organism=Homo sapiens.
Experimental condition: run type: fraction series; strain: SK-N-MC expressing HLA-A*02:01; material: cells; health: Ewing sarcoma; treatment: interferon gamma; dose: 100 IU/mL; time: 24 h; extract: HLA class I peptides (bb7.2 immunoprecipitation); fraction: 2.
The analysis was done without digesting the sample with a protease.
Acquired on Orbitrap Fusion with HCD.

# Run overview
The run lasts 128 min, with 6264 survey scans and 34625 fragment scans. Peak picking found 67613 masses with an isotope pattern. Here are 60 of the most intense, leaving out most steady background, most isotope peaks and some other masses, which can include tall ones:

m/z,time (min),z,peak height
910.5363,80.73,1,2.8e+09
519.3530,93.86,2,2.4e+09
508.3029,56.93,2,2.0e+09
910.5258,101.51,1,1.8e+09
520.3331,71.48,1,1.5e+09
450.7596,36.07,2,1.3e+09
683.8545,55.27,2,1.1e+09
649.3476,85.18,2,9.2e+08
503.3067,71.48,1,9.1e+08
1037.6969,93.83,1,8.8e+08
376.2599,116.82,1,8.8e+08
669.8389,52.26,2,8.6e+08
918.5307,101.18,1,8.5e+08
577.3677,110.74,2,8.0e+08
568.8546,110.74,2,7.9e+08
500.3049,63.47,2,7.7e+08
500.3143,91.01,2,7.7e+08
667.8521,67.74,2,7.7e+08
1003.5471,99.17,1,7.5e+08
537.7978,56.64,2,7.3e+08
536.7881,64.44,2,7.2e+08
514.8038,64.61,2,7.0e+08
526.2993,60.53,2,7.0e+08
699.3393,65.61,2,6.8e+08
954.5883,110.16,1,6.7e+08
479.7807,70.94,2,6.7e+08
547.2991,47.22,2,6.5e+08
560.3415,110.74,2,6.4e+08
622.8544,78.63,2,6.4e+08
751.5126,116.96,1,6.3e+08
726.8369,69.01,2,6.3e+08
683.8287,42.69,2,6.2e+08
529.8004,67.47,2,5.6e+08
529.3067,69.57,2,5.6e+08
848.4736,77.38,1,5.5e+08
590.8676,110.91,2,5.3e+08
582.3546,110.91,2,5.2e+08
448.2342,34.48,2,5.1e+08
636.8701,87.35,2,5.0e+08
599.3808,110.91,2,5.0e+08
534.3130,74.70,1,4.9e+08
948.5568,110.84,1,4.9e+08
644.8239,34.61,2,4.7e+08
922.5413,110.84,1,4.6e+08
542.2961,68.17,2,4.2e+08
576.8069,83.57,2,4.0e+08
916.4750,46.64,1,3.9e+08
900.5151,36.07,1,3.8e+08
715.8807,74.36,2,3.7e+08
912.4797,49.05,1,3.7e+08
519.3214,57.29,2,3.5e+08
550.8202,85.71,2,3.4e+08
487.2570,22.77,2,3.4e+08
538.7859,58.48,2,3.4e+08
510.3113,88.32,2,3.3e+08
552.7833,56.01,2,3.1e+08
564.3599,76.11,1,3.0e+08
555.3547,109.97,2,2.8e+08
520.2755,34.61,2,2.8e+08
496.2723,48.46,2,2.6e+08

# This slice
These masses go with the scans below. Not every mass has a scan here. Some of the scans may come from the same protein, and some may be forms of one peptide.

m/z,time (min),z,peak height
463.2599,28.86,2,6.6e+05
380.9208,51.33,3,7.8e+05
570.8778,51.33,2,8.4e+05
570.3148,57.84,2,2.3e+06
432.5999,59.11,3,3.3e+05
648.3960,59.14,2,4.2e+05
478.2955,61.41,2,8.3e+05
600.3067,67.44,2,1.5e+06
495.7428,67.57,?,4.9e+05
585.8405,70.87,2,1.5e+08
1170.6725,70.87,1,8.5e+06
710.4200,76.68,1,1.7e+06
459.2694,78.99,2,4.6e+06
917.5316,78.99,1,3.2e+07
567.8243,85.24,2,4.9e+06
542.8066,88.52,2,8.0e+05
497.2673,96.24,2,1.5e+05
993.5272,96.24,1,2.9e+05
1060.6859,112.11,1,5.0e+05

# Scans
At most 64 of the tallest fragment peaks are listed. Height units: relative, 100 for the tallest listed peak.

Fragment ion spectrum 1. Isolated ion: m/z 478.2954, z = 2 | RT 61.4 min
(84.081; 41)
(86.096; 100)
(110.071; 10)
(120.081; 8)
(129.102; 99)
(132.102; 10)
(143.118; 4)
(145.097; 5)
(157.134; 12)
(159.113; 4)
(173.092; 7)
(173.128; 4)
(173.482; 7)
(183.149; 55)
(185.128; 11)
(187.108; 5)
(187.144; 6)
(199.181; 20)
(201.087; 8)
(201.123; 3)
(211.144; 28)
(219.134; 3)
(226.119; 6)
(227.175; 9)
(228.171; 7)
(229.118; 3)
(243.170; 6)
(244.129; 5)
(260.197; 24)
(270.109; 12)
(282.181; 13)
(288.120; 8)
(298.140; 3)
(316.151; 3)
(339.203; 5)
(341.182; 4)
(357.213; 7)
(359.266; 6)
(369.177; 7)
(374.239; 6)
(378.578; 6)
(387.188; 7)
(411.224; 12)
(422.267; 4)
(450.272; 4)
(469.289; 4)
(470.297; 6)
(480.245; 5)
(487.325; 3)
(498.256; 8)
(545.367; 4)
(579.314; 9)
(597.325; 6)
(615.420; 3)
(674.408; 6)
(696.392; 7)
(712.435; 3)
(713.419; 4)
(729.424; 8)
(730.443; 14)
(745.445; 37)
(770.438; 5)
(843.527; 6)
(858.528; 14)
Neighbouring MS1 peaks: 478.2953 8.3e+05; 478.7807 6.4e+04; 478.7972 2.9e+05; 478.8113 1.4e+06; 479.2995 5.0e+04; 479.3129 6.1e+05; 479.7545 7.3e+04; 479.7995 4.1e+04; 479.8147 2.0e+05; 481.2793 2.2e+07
Fragment matches: 84.08 immonium K-NH3, 86.10 immonium L/I, 132.10 y(1)+, 157.13 LA-CO internal, 159.11 SV-CO internal, 173.09 AE-CO internal, 183.15 a(2)+, 185.13 LA internal, 187.11 SV internal, 201.09 AE internal, 211.14 b(2)+, 228.17 VK internal, 243.17 y(2)-NH3+, 260.20 y(2)+, 270.11 AES-H2O internal, 282.18 b(3)+, 288.12 AES internal, 298.14 ESV-H2O internal, 316.15 ESV internal, 359.27 y(3)+, 387.19 AESV internal, 411.22 b(4)+, 469.29 parent-H2O++, 480.25 b(5)-H2O+, 498.26 b(5)+, 545.37 y(5)+, 579.31 b(6)-H2O+, 597.33 b(6)+, 674.41 y(6)+, 696.39 b(7)+, 745.45 y(7)+, 858.53 y(8)+
Proposed peptide: PLAESVVKL - 99%
From: Thymidine kinase, cytosolic (TK1, P04183)

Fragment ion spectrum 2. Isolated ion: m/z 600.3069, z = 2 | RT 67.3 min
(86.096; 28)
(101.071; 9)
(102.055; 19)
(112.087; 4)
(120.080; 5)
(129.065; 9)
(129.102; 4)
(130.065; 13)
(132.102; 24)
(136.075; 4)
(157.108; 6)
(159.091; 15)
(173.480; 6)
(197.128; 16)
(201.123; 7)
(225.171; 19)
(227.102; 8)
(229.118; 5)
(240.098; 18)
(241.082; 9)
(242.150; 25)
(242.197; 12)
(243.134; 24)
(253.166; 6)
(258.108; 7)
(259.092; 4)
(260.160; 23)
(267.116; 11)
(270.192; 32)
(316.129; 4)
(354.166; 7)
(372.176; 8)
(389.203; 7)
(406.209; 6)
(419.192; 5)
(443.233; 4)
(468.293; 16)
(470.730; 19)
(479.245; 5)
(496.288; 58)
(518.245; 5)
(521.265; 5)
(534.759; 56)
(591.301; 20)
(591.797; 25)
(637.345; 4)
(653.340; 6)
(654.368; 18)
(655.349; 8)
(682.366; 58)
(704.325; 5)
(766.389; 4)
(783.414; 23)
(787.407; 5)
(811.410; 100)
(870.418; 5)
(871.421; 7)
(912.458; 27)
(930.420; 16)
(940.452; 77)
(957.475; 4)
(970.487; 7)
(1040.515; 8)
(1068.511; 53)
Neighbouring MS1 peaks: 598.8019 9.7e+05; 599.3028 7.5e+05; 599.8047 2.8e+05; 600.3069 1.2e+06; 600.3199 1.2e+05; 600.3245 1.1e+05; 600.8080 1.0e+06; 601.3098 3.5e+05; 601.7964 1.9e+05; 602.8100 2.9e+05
Fragment matches: 86.10 immonium L/I, 101.07 immonium Q, 102.06 immonium E, 112.09 immonium R-NH3, 132.10 y(1)+, 159.09 immonium W, 227.10 PE internal, 240.10 EQ-H2O internal, 241.08 EE-H2O internal, 242.15 y(2)-H2O+, 242.20 a(2)+, 243.13 y(2)-NH3+, 253.17 b(2)-NH3+, 258.11 EQ internal, 259.09 EE internal, 260.16 y(2)+, 270.19 b(2)+, 316.13 EW internal, 372.18 y(3)-NH3+, 389.20 y(3)+, 406.21 b(6)++, 468.29 a(4)+, 470.73 b(7)++, 496.29 b(4)+, 518.25 y(4)+, 534.76 b(8)++, 591.30 parent-H2O++, 591.80 parent-NH3++, 654.37 a(5)+, 682.37 b(5)+, 704.33 y(5)+, 783.41 a(6)+, 811.41 b(6)+, 912.46 a(7)+, 930.42 y(7)+, 940.45 b(7)+, 1040.52 a(8)+, 1068.51 b(8)+
Proposed peptide: RLPEWEEQI - 99%
From: Jouberin (AHI1, Q8N157)

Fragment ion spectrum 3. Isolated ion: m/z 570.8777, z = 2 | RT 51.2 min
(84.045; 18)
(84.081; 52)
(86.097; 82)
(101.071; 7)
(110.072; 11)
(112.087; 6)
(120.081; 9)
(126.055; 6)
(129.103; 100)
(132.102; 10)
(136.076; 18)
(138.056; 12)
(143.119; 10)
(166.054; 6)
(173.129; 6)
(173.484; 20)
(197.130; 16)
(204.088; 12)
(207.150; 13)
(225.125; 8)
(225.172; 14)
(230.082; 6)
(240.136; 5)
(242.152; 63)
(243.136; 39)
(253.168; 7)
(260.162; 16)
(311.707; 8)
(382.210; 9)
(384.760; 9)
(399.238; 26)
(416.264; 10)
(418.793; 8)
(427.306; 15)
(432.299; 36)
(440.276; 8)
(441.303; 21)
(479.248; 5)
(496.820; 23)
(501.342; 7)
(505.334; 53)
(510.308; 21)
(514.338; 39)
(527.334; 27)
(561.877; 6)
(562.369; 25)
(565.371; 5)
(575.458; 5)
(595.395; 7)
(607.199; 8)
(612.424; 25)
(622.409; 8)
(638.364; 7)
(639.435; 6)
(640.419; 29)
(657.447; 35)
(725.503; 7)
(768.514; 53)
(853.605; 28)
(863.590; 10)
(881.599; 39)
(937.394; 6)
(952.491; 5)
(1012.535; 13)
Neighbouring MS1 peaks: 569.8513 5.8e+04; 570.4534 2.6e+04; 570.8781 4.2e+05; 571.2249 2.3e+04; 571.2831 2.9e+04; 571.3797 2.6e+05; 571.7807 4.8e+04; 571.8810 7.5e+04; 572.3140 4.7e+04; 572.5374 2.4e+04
Fragment matches: 84.05 immonium E-H2O, 84.08 immonium K-NH3, 86.10 immonium L/I, 101.07 immonium Q, 112.09 immonium R-NH3, 132.10 y(1)+, 242.15 y(2)-H2O+, 243.14 y(2)-NH3+, 253.17 b(2)-NH3+, 260.16 y(2)+, 311.71 b(5)-H2O++, 382.21 b(3)-NH3+, 384.76 b(6)++, 399.24 b(3)+, 432.30 b(7)-H2O++, 441.30 b(7)++, 496.82 b(8)-NH3++, 501.34 y(4)+, 505.33 b(8)++, 510.31 b(4)-NH3+, 527.33 b(4)+, 561.88 parent-H2O++, 562.37 parent-NH3++, 612.42 a(5)+, 622.41 b(5)-H2O+, 640.42 b(5)+, 725.50 y(6)-NH3+, 768.51 b(6)+, 853.61 a(7)+, 863.59 b(7)-H2O+, 881.60 b(7)+
Proposed peptide: RLEKIKIQL - 99%
From: Vacuolar ATPase assembly protein VMA12 (VMA12, Q8N511)

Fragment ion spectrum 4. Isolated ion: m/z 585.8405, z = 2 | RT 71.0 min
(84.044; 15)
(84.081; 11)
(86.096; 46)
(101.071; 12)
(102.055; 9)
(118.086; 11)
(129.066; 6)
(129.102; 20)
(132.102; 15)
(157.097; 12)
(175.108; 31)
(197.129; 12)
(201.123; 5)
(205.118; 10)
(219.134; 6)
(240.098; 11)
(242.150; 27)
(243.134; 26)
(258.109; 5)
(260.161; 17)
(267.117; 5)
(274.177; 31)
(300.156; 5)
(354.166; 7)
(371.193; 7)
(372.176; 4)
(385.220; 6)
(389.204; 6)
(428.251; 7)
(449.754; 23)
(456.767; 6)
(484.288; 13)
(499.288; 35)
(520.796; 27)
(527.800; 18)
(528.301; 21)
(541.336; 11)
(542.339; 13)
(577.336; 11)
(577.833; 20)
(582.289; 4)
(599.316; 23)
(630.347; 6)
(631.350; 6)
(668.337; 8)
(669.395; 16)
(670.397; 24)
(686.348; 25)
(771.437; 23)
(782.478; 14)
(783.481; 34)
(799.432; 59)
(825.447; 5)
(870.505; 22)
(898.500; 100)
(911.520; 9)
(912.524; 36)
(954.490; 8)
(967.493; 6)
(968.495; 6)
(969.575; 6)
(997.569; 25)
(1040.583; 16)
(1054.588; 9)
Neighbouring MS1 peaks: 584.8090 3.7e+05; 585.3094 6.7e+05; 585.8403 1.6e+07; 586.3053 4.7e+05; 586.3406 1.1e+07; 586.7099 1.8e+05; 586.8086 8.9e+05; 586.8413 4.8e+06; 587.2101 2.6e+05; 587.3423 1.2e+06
Fragment matches: 84.04 immonium E-H2O, 84.08 immonium K-NH3, 86.10 immonium L/I, 101.07 immonium Q, 102.06 immonium E, 132.10 y(1)+, 242.15 y(2)-H2O+, 243.13 y(2)-NH3+, 260.16 y(2)+, 371.19 y(3)-H2O+, 372.18 y(3)-NH3+, 389.20 y(3)+, 428.25 b(4)+, 541.34 b(5)+, 630.35 y(5)+, 669.40 b(6)+, 782.48 b(7)+, 911.52 b(8)+
Proposed peptide: KLADIQIEQL - 99%
From: Prefoldin subunit 1 (PFDN1, O60925)

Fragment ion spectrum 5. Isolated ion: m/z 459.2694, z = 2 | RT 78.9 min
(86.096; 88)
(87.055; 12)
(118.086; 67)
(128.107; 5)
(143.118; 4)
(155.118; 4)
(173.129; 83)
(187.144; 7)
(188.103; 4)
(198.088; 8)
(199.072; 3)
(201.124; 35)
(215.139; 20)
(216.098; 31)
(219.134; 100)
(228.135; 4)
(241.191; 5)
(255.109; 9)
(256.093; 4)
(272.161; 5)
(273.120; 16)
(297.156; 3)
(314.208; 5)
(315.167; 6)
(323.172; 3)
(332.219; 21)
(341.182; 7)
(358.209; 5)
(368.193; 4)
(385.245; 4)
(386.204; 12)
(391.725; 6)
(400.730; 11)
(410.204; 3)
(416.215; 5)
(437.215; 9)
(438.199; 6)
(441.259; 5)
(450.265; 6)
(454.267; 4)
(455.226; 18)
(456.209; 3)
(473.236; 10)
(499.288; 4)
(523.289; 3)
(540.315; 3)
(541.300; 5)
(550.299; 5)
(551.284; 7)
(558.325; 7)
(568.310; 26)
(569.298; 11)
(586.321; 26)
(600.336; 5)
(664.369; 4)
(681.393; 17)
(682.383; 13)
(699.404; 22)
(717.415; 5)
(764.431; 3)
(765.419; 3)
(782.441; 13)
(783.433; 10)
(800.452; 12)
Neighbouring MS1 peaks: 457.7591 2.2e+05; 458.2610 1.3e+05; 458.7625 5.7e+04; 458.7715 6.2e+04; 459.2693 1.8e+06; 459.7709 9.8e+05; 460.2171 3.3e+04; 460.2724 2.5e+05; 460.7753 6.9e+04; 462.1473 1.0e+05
Fragment matches: 86.10 immonium L/I, 87.06 immonium N, 118.09 y(1)+, 173.13 a(2)+, 187.14 IT-CO internal, 188.10 NT-CO internal, 198.09 NT-H2O internal, 201.12 b(2)+, 215.14 IT internal, 216.10 NT internal, 219.13 y(2)+, 228.14 LN internal, 255.11 NTG-H2O internal, 272.16 TGI internal, 273.12 NTG internal, 297.16 b(3)-H2O+, 314.21 y(3)-H2O+, 315.17 b(3)+, 332.22 y(3)+, 385.25 TGII internal, 386.20 LNTG internal, 416.22 b(4)+, 450.27 parent-H2O++, 455.23 b(5)-H2O+, 456.21 b(5)-NH3+, 473.24 b(5)+, 558.33 a(6)+, 568.31 b(6)-H2O+, 569.30 b(6)-NH3+, 586.32 b(6)+, 681.39 b(7)-H2O+, 682.38 b(7)-NH3+, 699.40 b(7)+, 717.42 y(7)+, 782.44 b(8)-H2O+, 783.43 b(8)-NH3+, 800.45 b(8)+
Proposed peptide: SLNTGIITV - 99%
From: Disintegrin and metalloproteinase domain-containing protein 10 (ADAM10, O14672)

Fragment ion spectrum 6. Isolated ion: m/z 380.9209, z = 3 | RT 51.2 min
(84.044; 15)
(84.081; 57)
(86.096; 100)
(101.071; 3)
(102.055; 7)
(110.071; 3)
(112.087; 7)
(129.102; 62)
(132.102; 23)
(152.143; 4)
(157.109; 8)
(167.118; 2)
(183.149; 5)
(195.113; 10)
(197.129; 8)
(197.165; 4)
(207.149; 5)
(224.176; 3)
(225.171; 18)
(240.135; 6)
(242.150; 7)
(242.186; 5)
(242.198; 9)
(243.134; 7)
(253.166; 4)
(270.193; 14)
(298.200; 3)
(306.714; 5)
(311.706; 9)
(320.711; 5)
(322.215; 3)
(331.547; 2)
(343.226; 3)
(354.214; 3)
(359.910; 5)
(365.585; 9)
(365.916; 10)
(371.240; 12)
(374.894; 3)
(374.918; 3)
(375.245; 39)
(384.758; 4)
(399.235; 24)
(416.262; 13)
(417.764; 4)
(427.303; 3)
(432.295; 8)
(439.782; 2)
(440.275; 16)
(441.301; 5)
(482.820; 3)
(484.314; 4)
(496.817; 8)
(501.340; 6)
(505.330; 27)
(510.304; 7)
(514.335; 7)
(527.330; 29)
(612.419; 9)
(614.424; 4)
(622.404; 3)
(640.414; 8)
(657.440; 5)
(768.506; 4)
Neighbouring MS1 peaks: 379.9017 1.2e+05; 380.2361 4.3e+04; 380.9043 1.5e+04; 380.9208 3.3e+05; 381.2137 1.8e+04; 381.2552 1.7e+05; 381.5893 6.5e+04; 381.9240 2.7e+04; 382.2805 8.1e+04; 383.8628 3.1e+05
Same neutral mass as scan 3, at another charge and at about the same time. The peaks in common include scan 3's b(4)+, b(5)+, b(6)+, b(6)++, b(7)++, b(8)++, y(1)+ and y(4)+.
Fragment matches: 84.04 immonium E-H2O, 84.08 immonium K-NH3, 86.10 immonium L/I, 101.07 immonium Q, 102.06 immonium E, 112.09 immonium R-NH3, 132.10 y(1)+, 242.15 y(2)-H2O+, 242.19 KI internal, 242.20 a(2)+, 243.13 y(2)-NH3+, 253.17 b(2)-NH3+, 270.19 b(2)+, 311.71 b(5)-H2O++, 320.71 b(5)++, 371.24 a(3)+, 374.92 parent-H2O+++, 375.25 parent-NH3+++, 384.76 b(6)++, 399.24 b(3)+, 432.30 b(7)-H2O++, 441.30 b(7)++, 484.31 y(4)-NH3+, 496.82 b(8)-NH3++, 501.34 y(4)+, 505.33 b(8)++, 510.30 b(4)-NH3+, 527.33 b(4)+, 612.42 a(5)+, 614.42 y(5)+, 622.40 b(5)-H2O+, 640.41 b(5)+, 768.51 b(6)+
Proposed peptide: RLEKIKIQL - 99%
From: Vacuolar ATPase assembly protein VMA12 (VMA12, Q8N511)

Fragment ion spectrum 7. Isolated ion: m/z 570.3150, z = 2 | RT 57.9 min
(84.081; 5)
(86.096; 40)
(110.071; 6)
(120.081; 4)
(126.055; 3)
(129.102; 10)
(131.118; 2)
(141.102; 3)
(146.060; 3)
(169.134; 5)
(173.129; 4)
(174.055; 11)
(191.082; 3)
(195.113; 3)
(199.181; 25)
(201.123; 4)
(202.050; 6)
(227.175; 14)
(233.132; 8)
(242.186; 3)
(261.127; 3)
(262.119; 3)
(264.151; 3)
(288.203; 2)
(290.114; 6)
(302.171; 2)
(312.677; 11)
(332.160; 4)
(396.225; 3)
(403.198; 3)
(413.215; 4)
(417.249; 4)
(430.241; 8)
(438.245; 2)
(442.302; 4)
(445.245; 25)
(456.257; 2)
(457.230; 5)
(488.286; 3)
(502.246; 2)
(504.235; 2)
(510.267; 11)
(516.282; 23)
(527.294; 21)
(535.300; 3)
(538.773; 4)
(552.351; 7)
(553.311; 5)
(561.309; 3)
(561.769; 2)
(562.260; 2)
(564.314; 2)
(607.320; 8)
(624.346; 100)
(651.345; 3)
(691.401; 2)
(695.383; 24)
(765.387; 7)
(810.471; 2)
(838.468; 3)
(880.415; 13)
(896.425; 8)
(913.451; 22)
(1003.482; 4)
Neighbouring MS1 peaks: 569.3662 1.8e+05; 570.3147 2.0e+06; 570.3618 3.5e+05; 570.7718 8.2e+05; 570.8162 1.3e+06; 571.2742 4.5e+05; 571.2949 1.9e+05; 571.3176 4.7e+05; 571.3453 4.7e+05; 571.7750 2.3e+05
Fragment matches: no assignments
Proposed peptide: no reliable match
A peptide near this m/z would explain some peaks: M[+15.9949]LDNSFERL/2 at m/z 570.77, with 261.13 b(2)+, 288.20 y(2)+, 417.25 y(3)+, 564.31 y(4)+, 651.35 y(5)+, 765.39 y(6)+, 880.42 y(7)+

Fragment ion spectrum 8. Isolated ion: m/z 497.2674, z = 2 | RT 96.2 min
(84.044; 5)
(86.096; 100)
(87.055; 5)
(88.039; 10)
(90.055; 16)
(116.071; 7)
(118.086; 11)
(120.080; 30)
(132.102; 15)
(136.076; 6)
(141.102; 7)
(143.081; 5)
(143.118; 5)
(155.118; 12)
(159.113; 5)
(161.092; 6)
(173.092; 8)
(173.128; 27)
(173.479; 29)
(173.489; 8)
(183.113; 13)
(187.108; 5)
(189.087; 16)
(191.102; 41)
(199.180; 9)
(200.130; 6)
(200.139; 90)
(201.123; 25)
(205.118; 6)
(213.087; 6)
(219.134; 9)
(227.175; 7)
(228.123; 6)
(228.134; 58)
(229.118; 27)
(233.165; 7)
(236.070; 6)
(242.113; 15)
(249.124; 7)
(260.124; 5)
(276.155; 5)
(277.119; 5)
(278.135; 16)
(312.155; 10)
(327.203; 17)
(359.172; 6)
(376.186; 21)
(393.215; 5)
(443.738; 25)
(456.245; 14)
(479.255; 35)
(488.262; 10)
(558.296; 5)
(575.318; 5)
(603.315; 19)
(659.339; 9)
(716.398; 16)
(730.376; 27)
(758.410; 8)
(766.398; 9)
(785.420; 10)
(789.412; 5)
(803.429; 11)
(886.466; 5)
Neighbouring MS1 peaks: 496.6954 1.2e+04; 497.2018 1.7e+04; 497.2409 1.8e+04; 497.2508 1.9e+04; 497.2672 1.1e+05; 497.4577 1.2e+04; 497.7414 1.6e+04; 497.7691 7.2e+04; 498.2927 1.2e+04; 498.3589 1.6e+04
Fragment matches: 84.04 immonium E-H2O, 86.10 immonium L/I, 87.06 a(1)+, 90.06 y(1)+, 120.08 immonium F, 161.09 ST-CO internal, 173.09 y(2)-H2O+, 173.13 LS-CO internal, 183.11 LS-H2O internal, 189.09 ST internal, 191.10 y(2)+, 200.14 a(2)+, 201.12 LS internal, 228.13 b(2)+, 229.12 VE internal, 249.12 EF-CO internal, 260.12 y(3)-H2O+, 277.12 EF internal, 278.14 y(3)+, 327.20 b(3)+, 376.19 VEF internal, 456.25 b(4)+, 488.26 parent-H2O++, 575.32 a(5)+, 603.32 b(5)+, 716.40 b(6)+, 766.40 y(7)+, 785.42 b(7)-H2O+, 803.43 b(7)+, 886.47 b(8)-H2O+
Proposed peptide: NIVEFLSTA - 99%
From: Methionine synthase reductase (MTRR, Q9UBK8)

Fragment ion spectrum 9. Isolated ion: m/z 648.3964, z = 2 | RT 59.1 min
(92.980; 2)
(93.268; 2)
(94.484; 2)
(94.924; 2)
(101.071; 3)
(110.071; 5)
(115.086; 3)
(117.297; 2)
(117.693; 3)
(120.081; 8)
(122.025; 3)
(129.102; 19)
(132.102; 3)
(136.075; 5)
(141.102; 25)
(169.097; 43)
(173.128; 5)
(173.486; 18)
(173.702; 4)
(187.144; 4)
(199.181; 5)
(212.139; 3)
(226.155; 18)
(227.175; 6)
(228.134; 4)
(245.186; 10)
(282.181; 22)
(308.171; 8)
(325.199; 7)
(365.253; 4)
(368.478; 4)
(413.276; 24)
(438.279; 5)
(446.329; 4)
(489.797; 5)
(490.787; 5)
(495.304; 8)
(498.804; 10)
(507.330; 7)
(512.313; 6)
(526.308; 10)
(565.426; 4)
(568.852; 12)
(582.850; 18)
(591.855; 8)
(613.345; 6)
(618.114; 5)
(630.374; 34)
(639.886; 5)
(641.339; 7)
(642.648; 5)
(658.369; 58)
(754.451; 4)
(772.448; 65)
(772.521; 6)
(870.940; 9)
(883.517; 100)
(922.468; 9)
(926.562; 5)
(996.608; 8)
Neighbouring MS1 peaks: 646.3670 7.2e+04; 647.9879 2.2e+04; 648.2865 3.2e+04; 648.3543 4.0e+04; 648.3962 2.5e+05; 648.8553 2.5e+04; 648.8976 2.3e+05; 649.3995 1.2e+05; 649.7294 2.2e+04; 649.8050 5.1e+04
Fragment matches: 132.10 y(1)+, 136.08 immonium Y, 141.10 a(2)+, 169.10 b(2)+, 226.16 PK internal, 227.18 y(2)-H2O+, 245.19 y(2)+, 282.18 PAL internal, 308.17 b(3)-NH3+, 325.20 b(3)+, 413.28 y(4)+, 438.28 b(4)+, 490.79 b(9)++, 495.30 b(5)+, 507.33 PKPAL internal, 526.31 b(10)++, 582.85 b(11)++, 630.37 a(6)+, 639.89 parent-NH3++, 641.34 b(6)-NH3+, 658.37 b(6)+, 883.52 b(8)+
Proposed peptide: APRIGYPKPALL - 99%
From: Tryptophan--tRNA ligase, cytoplasmic (WARS1, P23381)

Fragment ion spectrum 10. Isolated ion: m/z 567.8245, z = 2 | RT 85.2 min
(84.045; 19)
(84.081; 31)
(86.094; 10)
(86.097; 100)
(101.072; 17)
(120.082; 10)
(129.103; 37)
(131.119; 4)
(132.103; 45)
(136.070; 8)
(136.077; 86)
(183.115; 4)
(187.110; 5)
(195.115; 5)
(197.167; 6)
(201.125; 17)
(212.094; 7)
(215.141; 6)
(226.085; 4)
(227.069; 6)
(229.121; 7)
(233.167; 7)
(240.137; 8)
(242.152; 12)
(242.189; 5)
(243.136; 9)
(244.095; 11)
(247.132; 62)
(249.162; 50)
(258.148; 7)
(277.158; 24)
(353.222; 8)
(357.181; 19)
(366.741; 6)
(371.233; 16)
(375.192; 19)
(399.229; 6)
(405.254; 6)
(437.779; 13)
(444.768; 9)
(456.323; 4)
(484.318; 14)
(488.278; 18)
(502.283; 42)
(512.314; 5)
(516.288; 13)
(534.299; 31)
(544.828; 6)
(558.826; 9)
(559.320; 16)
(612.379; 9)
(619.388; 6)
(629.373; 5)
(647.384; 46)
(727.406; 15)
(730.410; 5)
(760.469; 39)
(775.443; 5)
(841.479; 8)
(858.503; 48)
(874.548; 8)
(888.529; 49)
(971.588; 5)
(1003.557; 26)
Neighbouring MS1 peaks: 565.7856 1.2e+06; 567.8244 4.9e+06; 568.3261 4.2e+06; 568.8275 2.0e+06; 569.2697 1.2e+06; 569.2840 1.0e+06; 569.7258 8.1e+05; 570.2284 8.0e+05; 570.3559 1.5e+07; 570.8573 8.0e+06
Fragment matches: 84.05 immonium E-H2O, 84.08 immonium K-NH3, 86.10 immonium L/I, 101.07 immonium Q, 132.10 y(1)+, 136.08 immonium Y, 215.14 EI-CO internal, 229.12 y(2)-H2O+, 240.14 KE-H2O internal, 242.15 LQ internal, 242.19 LK internal, 243.14 EI internal, 244.10 QD internal, 247.13 y(2)+, 249.16 a(2)+, 258.15 KE internal, 277.16 b(2)+, 353.22 LKE-H2O internal, 357.18 y(3)-H2O+, 371.23 LKE internal, 375.19 y(3)+, 405.25 b(3)+, 444.77 b(7)++, 484.32 LKEI internal, 488.28 y(4)+, 502.28 b(8)++, 516.29 b(4)-H2O+, 534.30 b(4)+, 558.83 parent-H2O++, 559.32 parent-NH3++, 619.39 a(5)+, 629.37 b(5)-H2O+, 647.38 b(5)+, 730.41 y(6)+, 760.47 b(6)+, 841.48 y(7)-NH3+, 858.50 y(7)+, 888.53 b(7)+, 971.59 y(8)+, 1003.56 b(8)+
Proposed peptide: YLKEILQDL - 99%
From: Proteasome adapter and scaffold protein ECM29 (ECPAS, Q5VYK3)

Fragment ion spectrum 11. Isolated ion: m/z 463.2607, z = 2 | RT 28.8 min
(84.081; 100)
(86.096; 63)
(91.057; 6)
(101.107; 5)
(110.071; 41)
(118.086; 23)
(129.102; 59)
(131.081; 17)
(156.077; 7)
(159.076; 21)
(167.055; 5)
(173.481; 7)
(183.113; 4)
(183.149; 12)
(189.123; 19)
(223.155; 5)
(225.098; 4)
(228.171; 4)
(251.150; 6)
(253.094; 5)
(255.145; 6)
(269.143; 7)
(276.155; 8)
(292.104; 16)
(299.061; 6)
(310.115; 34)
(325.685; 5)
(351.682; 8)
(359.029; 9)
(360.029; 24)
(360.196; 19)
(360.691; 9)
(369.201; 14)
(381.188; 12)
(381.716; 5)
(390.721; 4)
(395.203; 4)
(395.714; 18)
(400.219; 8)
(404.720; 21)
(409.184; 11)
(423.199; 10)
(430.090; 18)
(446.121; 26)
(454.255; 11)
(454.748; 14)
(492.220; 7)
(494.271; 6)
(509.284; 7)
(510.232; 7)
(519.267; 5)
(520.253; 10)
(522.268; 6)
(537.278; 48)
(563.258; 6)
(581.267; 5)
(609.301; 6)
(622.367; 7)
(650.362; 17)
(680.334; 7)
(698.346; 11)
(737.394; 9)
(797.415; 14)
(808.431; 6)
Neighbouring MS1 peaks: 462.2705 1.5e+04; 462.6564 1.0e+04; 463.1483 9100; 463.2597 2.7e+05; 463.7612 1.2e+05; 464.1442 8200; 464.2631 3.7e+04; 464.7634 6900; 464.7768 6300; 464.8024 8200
Fragment matches: 84.08 immonium K-NH3, 86.10 immonium L/I, 101.11 a(1)+, 110.07 immonium H, 118.09 y(1)+, 131.08 SA-CO internal, 159.08 SA internal, 189.12 y(2)+, 223.16 HI-CO internal, 225.10 DH-CO internal, 228.17 b(2)+, 251.15 HI internal, 253.09 DH internal, 269.14 b(5)++, 276.16 y(3)+, 310.12 GDH internal, 325.69 b(6)++, 360.20 b(7)-H2O++, 360.69 b(7)-NH3++, 369.20 b(7)++, 395.71 b(8)-H2O++, 400.22 b(4)+, 404.72 b(8)++, 409.18 VGDH internal, 423.20 GDHI internal, 454.26 parent-H2O++, 454.75 parent-NH3++, 509.28 a(5)+, 519.27 b(5)-H2O+, 520.25 b(5)-NH3+, 537.28 b(5)+, 622.37 a(6)+, 650.36 b(6)+, 680.33 y(7)-H2O+, 698.35 y(7)+, 737.39 b(7)+, 797.42 y(8)+, 808.43 b(8)+
Proposed peptide: KVGDHISAV - 99%
From: Membrane-associated guanylate kinase, WW and PDZ domain-containing protein 3 (MAGI3, Q5TCQ9)

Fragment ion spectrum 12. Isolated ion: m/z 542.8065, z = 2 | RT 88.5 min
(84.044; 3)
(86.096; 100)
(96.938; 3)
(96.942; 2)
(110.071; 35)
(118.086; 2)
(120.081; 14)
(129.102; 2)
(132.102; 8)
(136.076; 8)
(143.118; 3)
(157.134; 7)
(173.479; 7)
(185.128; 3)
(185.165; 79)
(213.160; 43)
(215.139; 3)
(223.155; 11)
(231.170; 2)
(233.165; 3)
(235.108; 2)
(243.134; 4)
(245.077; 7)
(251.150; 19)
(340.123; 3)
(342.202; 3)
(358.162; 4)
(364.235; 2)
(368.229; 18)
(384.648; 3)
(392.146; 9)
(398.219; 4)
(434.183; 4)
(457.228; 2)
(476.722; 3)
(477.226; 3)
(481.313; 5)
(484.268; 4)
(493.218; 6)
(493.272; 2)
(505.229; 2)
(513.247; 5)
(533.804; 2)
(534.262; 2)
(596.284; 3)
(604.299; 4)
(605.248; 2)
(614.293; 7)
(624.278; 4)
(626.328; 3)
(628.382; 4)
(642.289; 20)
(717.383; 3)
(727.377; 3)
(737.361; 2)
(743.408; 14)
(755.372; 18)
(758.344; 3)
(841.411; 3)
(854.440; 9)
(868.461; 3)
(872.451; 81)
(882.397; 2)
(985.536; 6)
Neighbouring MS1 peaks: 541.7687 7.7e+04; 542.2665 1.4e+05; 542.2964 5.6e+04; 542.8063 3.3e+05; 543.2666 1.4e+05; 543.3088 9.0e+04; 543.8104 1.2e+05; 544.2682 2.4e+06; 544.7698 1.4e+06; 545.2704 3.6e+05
Fragment matches: 84.04 immonium E-H2O, 86.10 immonium L/I, 110.07 immonium H, 118.09 y(1)+, 120.08 immonium F, 185.17 a(2)+, 213.16 b(2)+, 215.14 IE-CO internal, 223.16 IH-CO internal, 231.17 y(2)+, 243.13 IE internal, 245.08 ED internal, 251.15 IH internal, 342.20 b(3)+, 358.16 IED internal, 364.24 IHI internal, 368.23 y(3)+, 392.15 EDF internal, 398.22 FIH internal, 457.23 b(4)+, 481.31 y(4)+, 484.27 b(8)++, 493.27 y(8)++, 505.23 IEDF internal, 513.25 DFIH internal, 533.80 parent-H2O++, 604.30 b(5)+, 628.38 y(5)+, 717.38 b(6)+, 743.41 y(6)+, 854.44 b(7)+, 872.45 y(7)+, 985.54 y(8)+
Proposed peptide: VIEDFIHIV - 99%
From: Adhesion G protein-coupled receptor B3 (ADGRB3, O60242)

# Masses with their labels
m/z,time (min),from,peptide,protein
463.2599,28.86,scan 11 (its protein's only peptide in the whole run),KVGDHISAV,MAGI3 (rests on one peptide)
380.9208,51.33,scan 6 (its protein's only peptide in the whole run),RLEKIKIQL,VMA12 (rests on one peptide)
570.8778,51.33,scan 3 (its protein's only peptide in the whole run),RLEKIKIQL,VMA12 (rests on one peptide)
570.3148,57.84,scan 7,unlabelled,-
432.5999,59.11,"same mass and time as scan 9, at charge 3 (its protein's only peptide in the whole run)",APRIGYPKPALL,WARS1 (rests on one peptide)
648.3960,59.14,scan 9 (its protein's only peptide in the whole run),APRIGYPKPALL,WARS1 (rests on one peptide)
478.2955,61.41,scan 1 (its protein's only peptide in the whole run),PLAESVVKL,TK1 (rests on one peptide)
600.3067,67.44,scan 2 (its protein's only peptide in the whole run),RLPEWEEQI,AHI1 (rests on one peptide)
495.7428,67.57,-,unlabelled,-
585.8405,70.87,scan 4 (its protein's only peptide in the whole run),KLADIQIEQL,PFDN1 (rests on one peptide)
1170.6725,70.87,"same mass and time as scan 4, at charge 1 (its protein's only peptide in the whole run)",KLADIQIEQL,PFDN1 (rests on one peptide)
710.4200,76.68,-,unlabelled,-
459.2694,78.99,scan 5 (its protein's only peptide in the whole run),SLNTGIITV,ADAM10 (rests on one peptide)
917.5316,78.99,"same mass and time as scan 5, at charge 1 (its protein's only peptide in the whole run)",SLNTGIITV,ADAM10 (rests on one peptide)
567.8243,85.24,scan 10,YLKEILQDL,ECPAS
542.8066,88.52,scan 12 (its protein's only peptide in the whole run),VIEDFIHIV,ADGRB3 (rests on one peptide)
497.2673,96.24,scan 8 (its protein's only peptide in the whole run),NIVEFLSTA,MTRR (rests on one peptide)
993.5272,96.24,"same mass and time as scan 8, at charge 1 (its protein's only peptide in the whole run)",NIVEFLSTA,MTRR (rests on one peptide)
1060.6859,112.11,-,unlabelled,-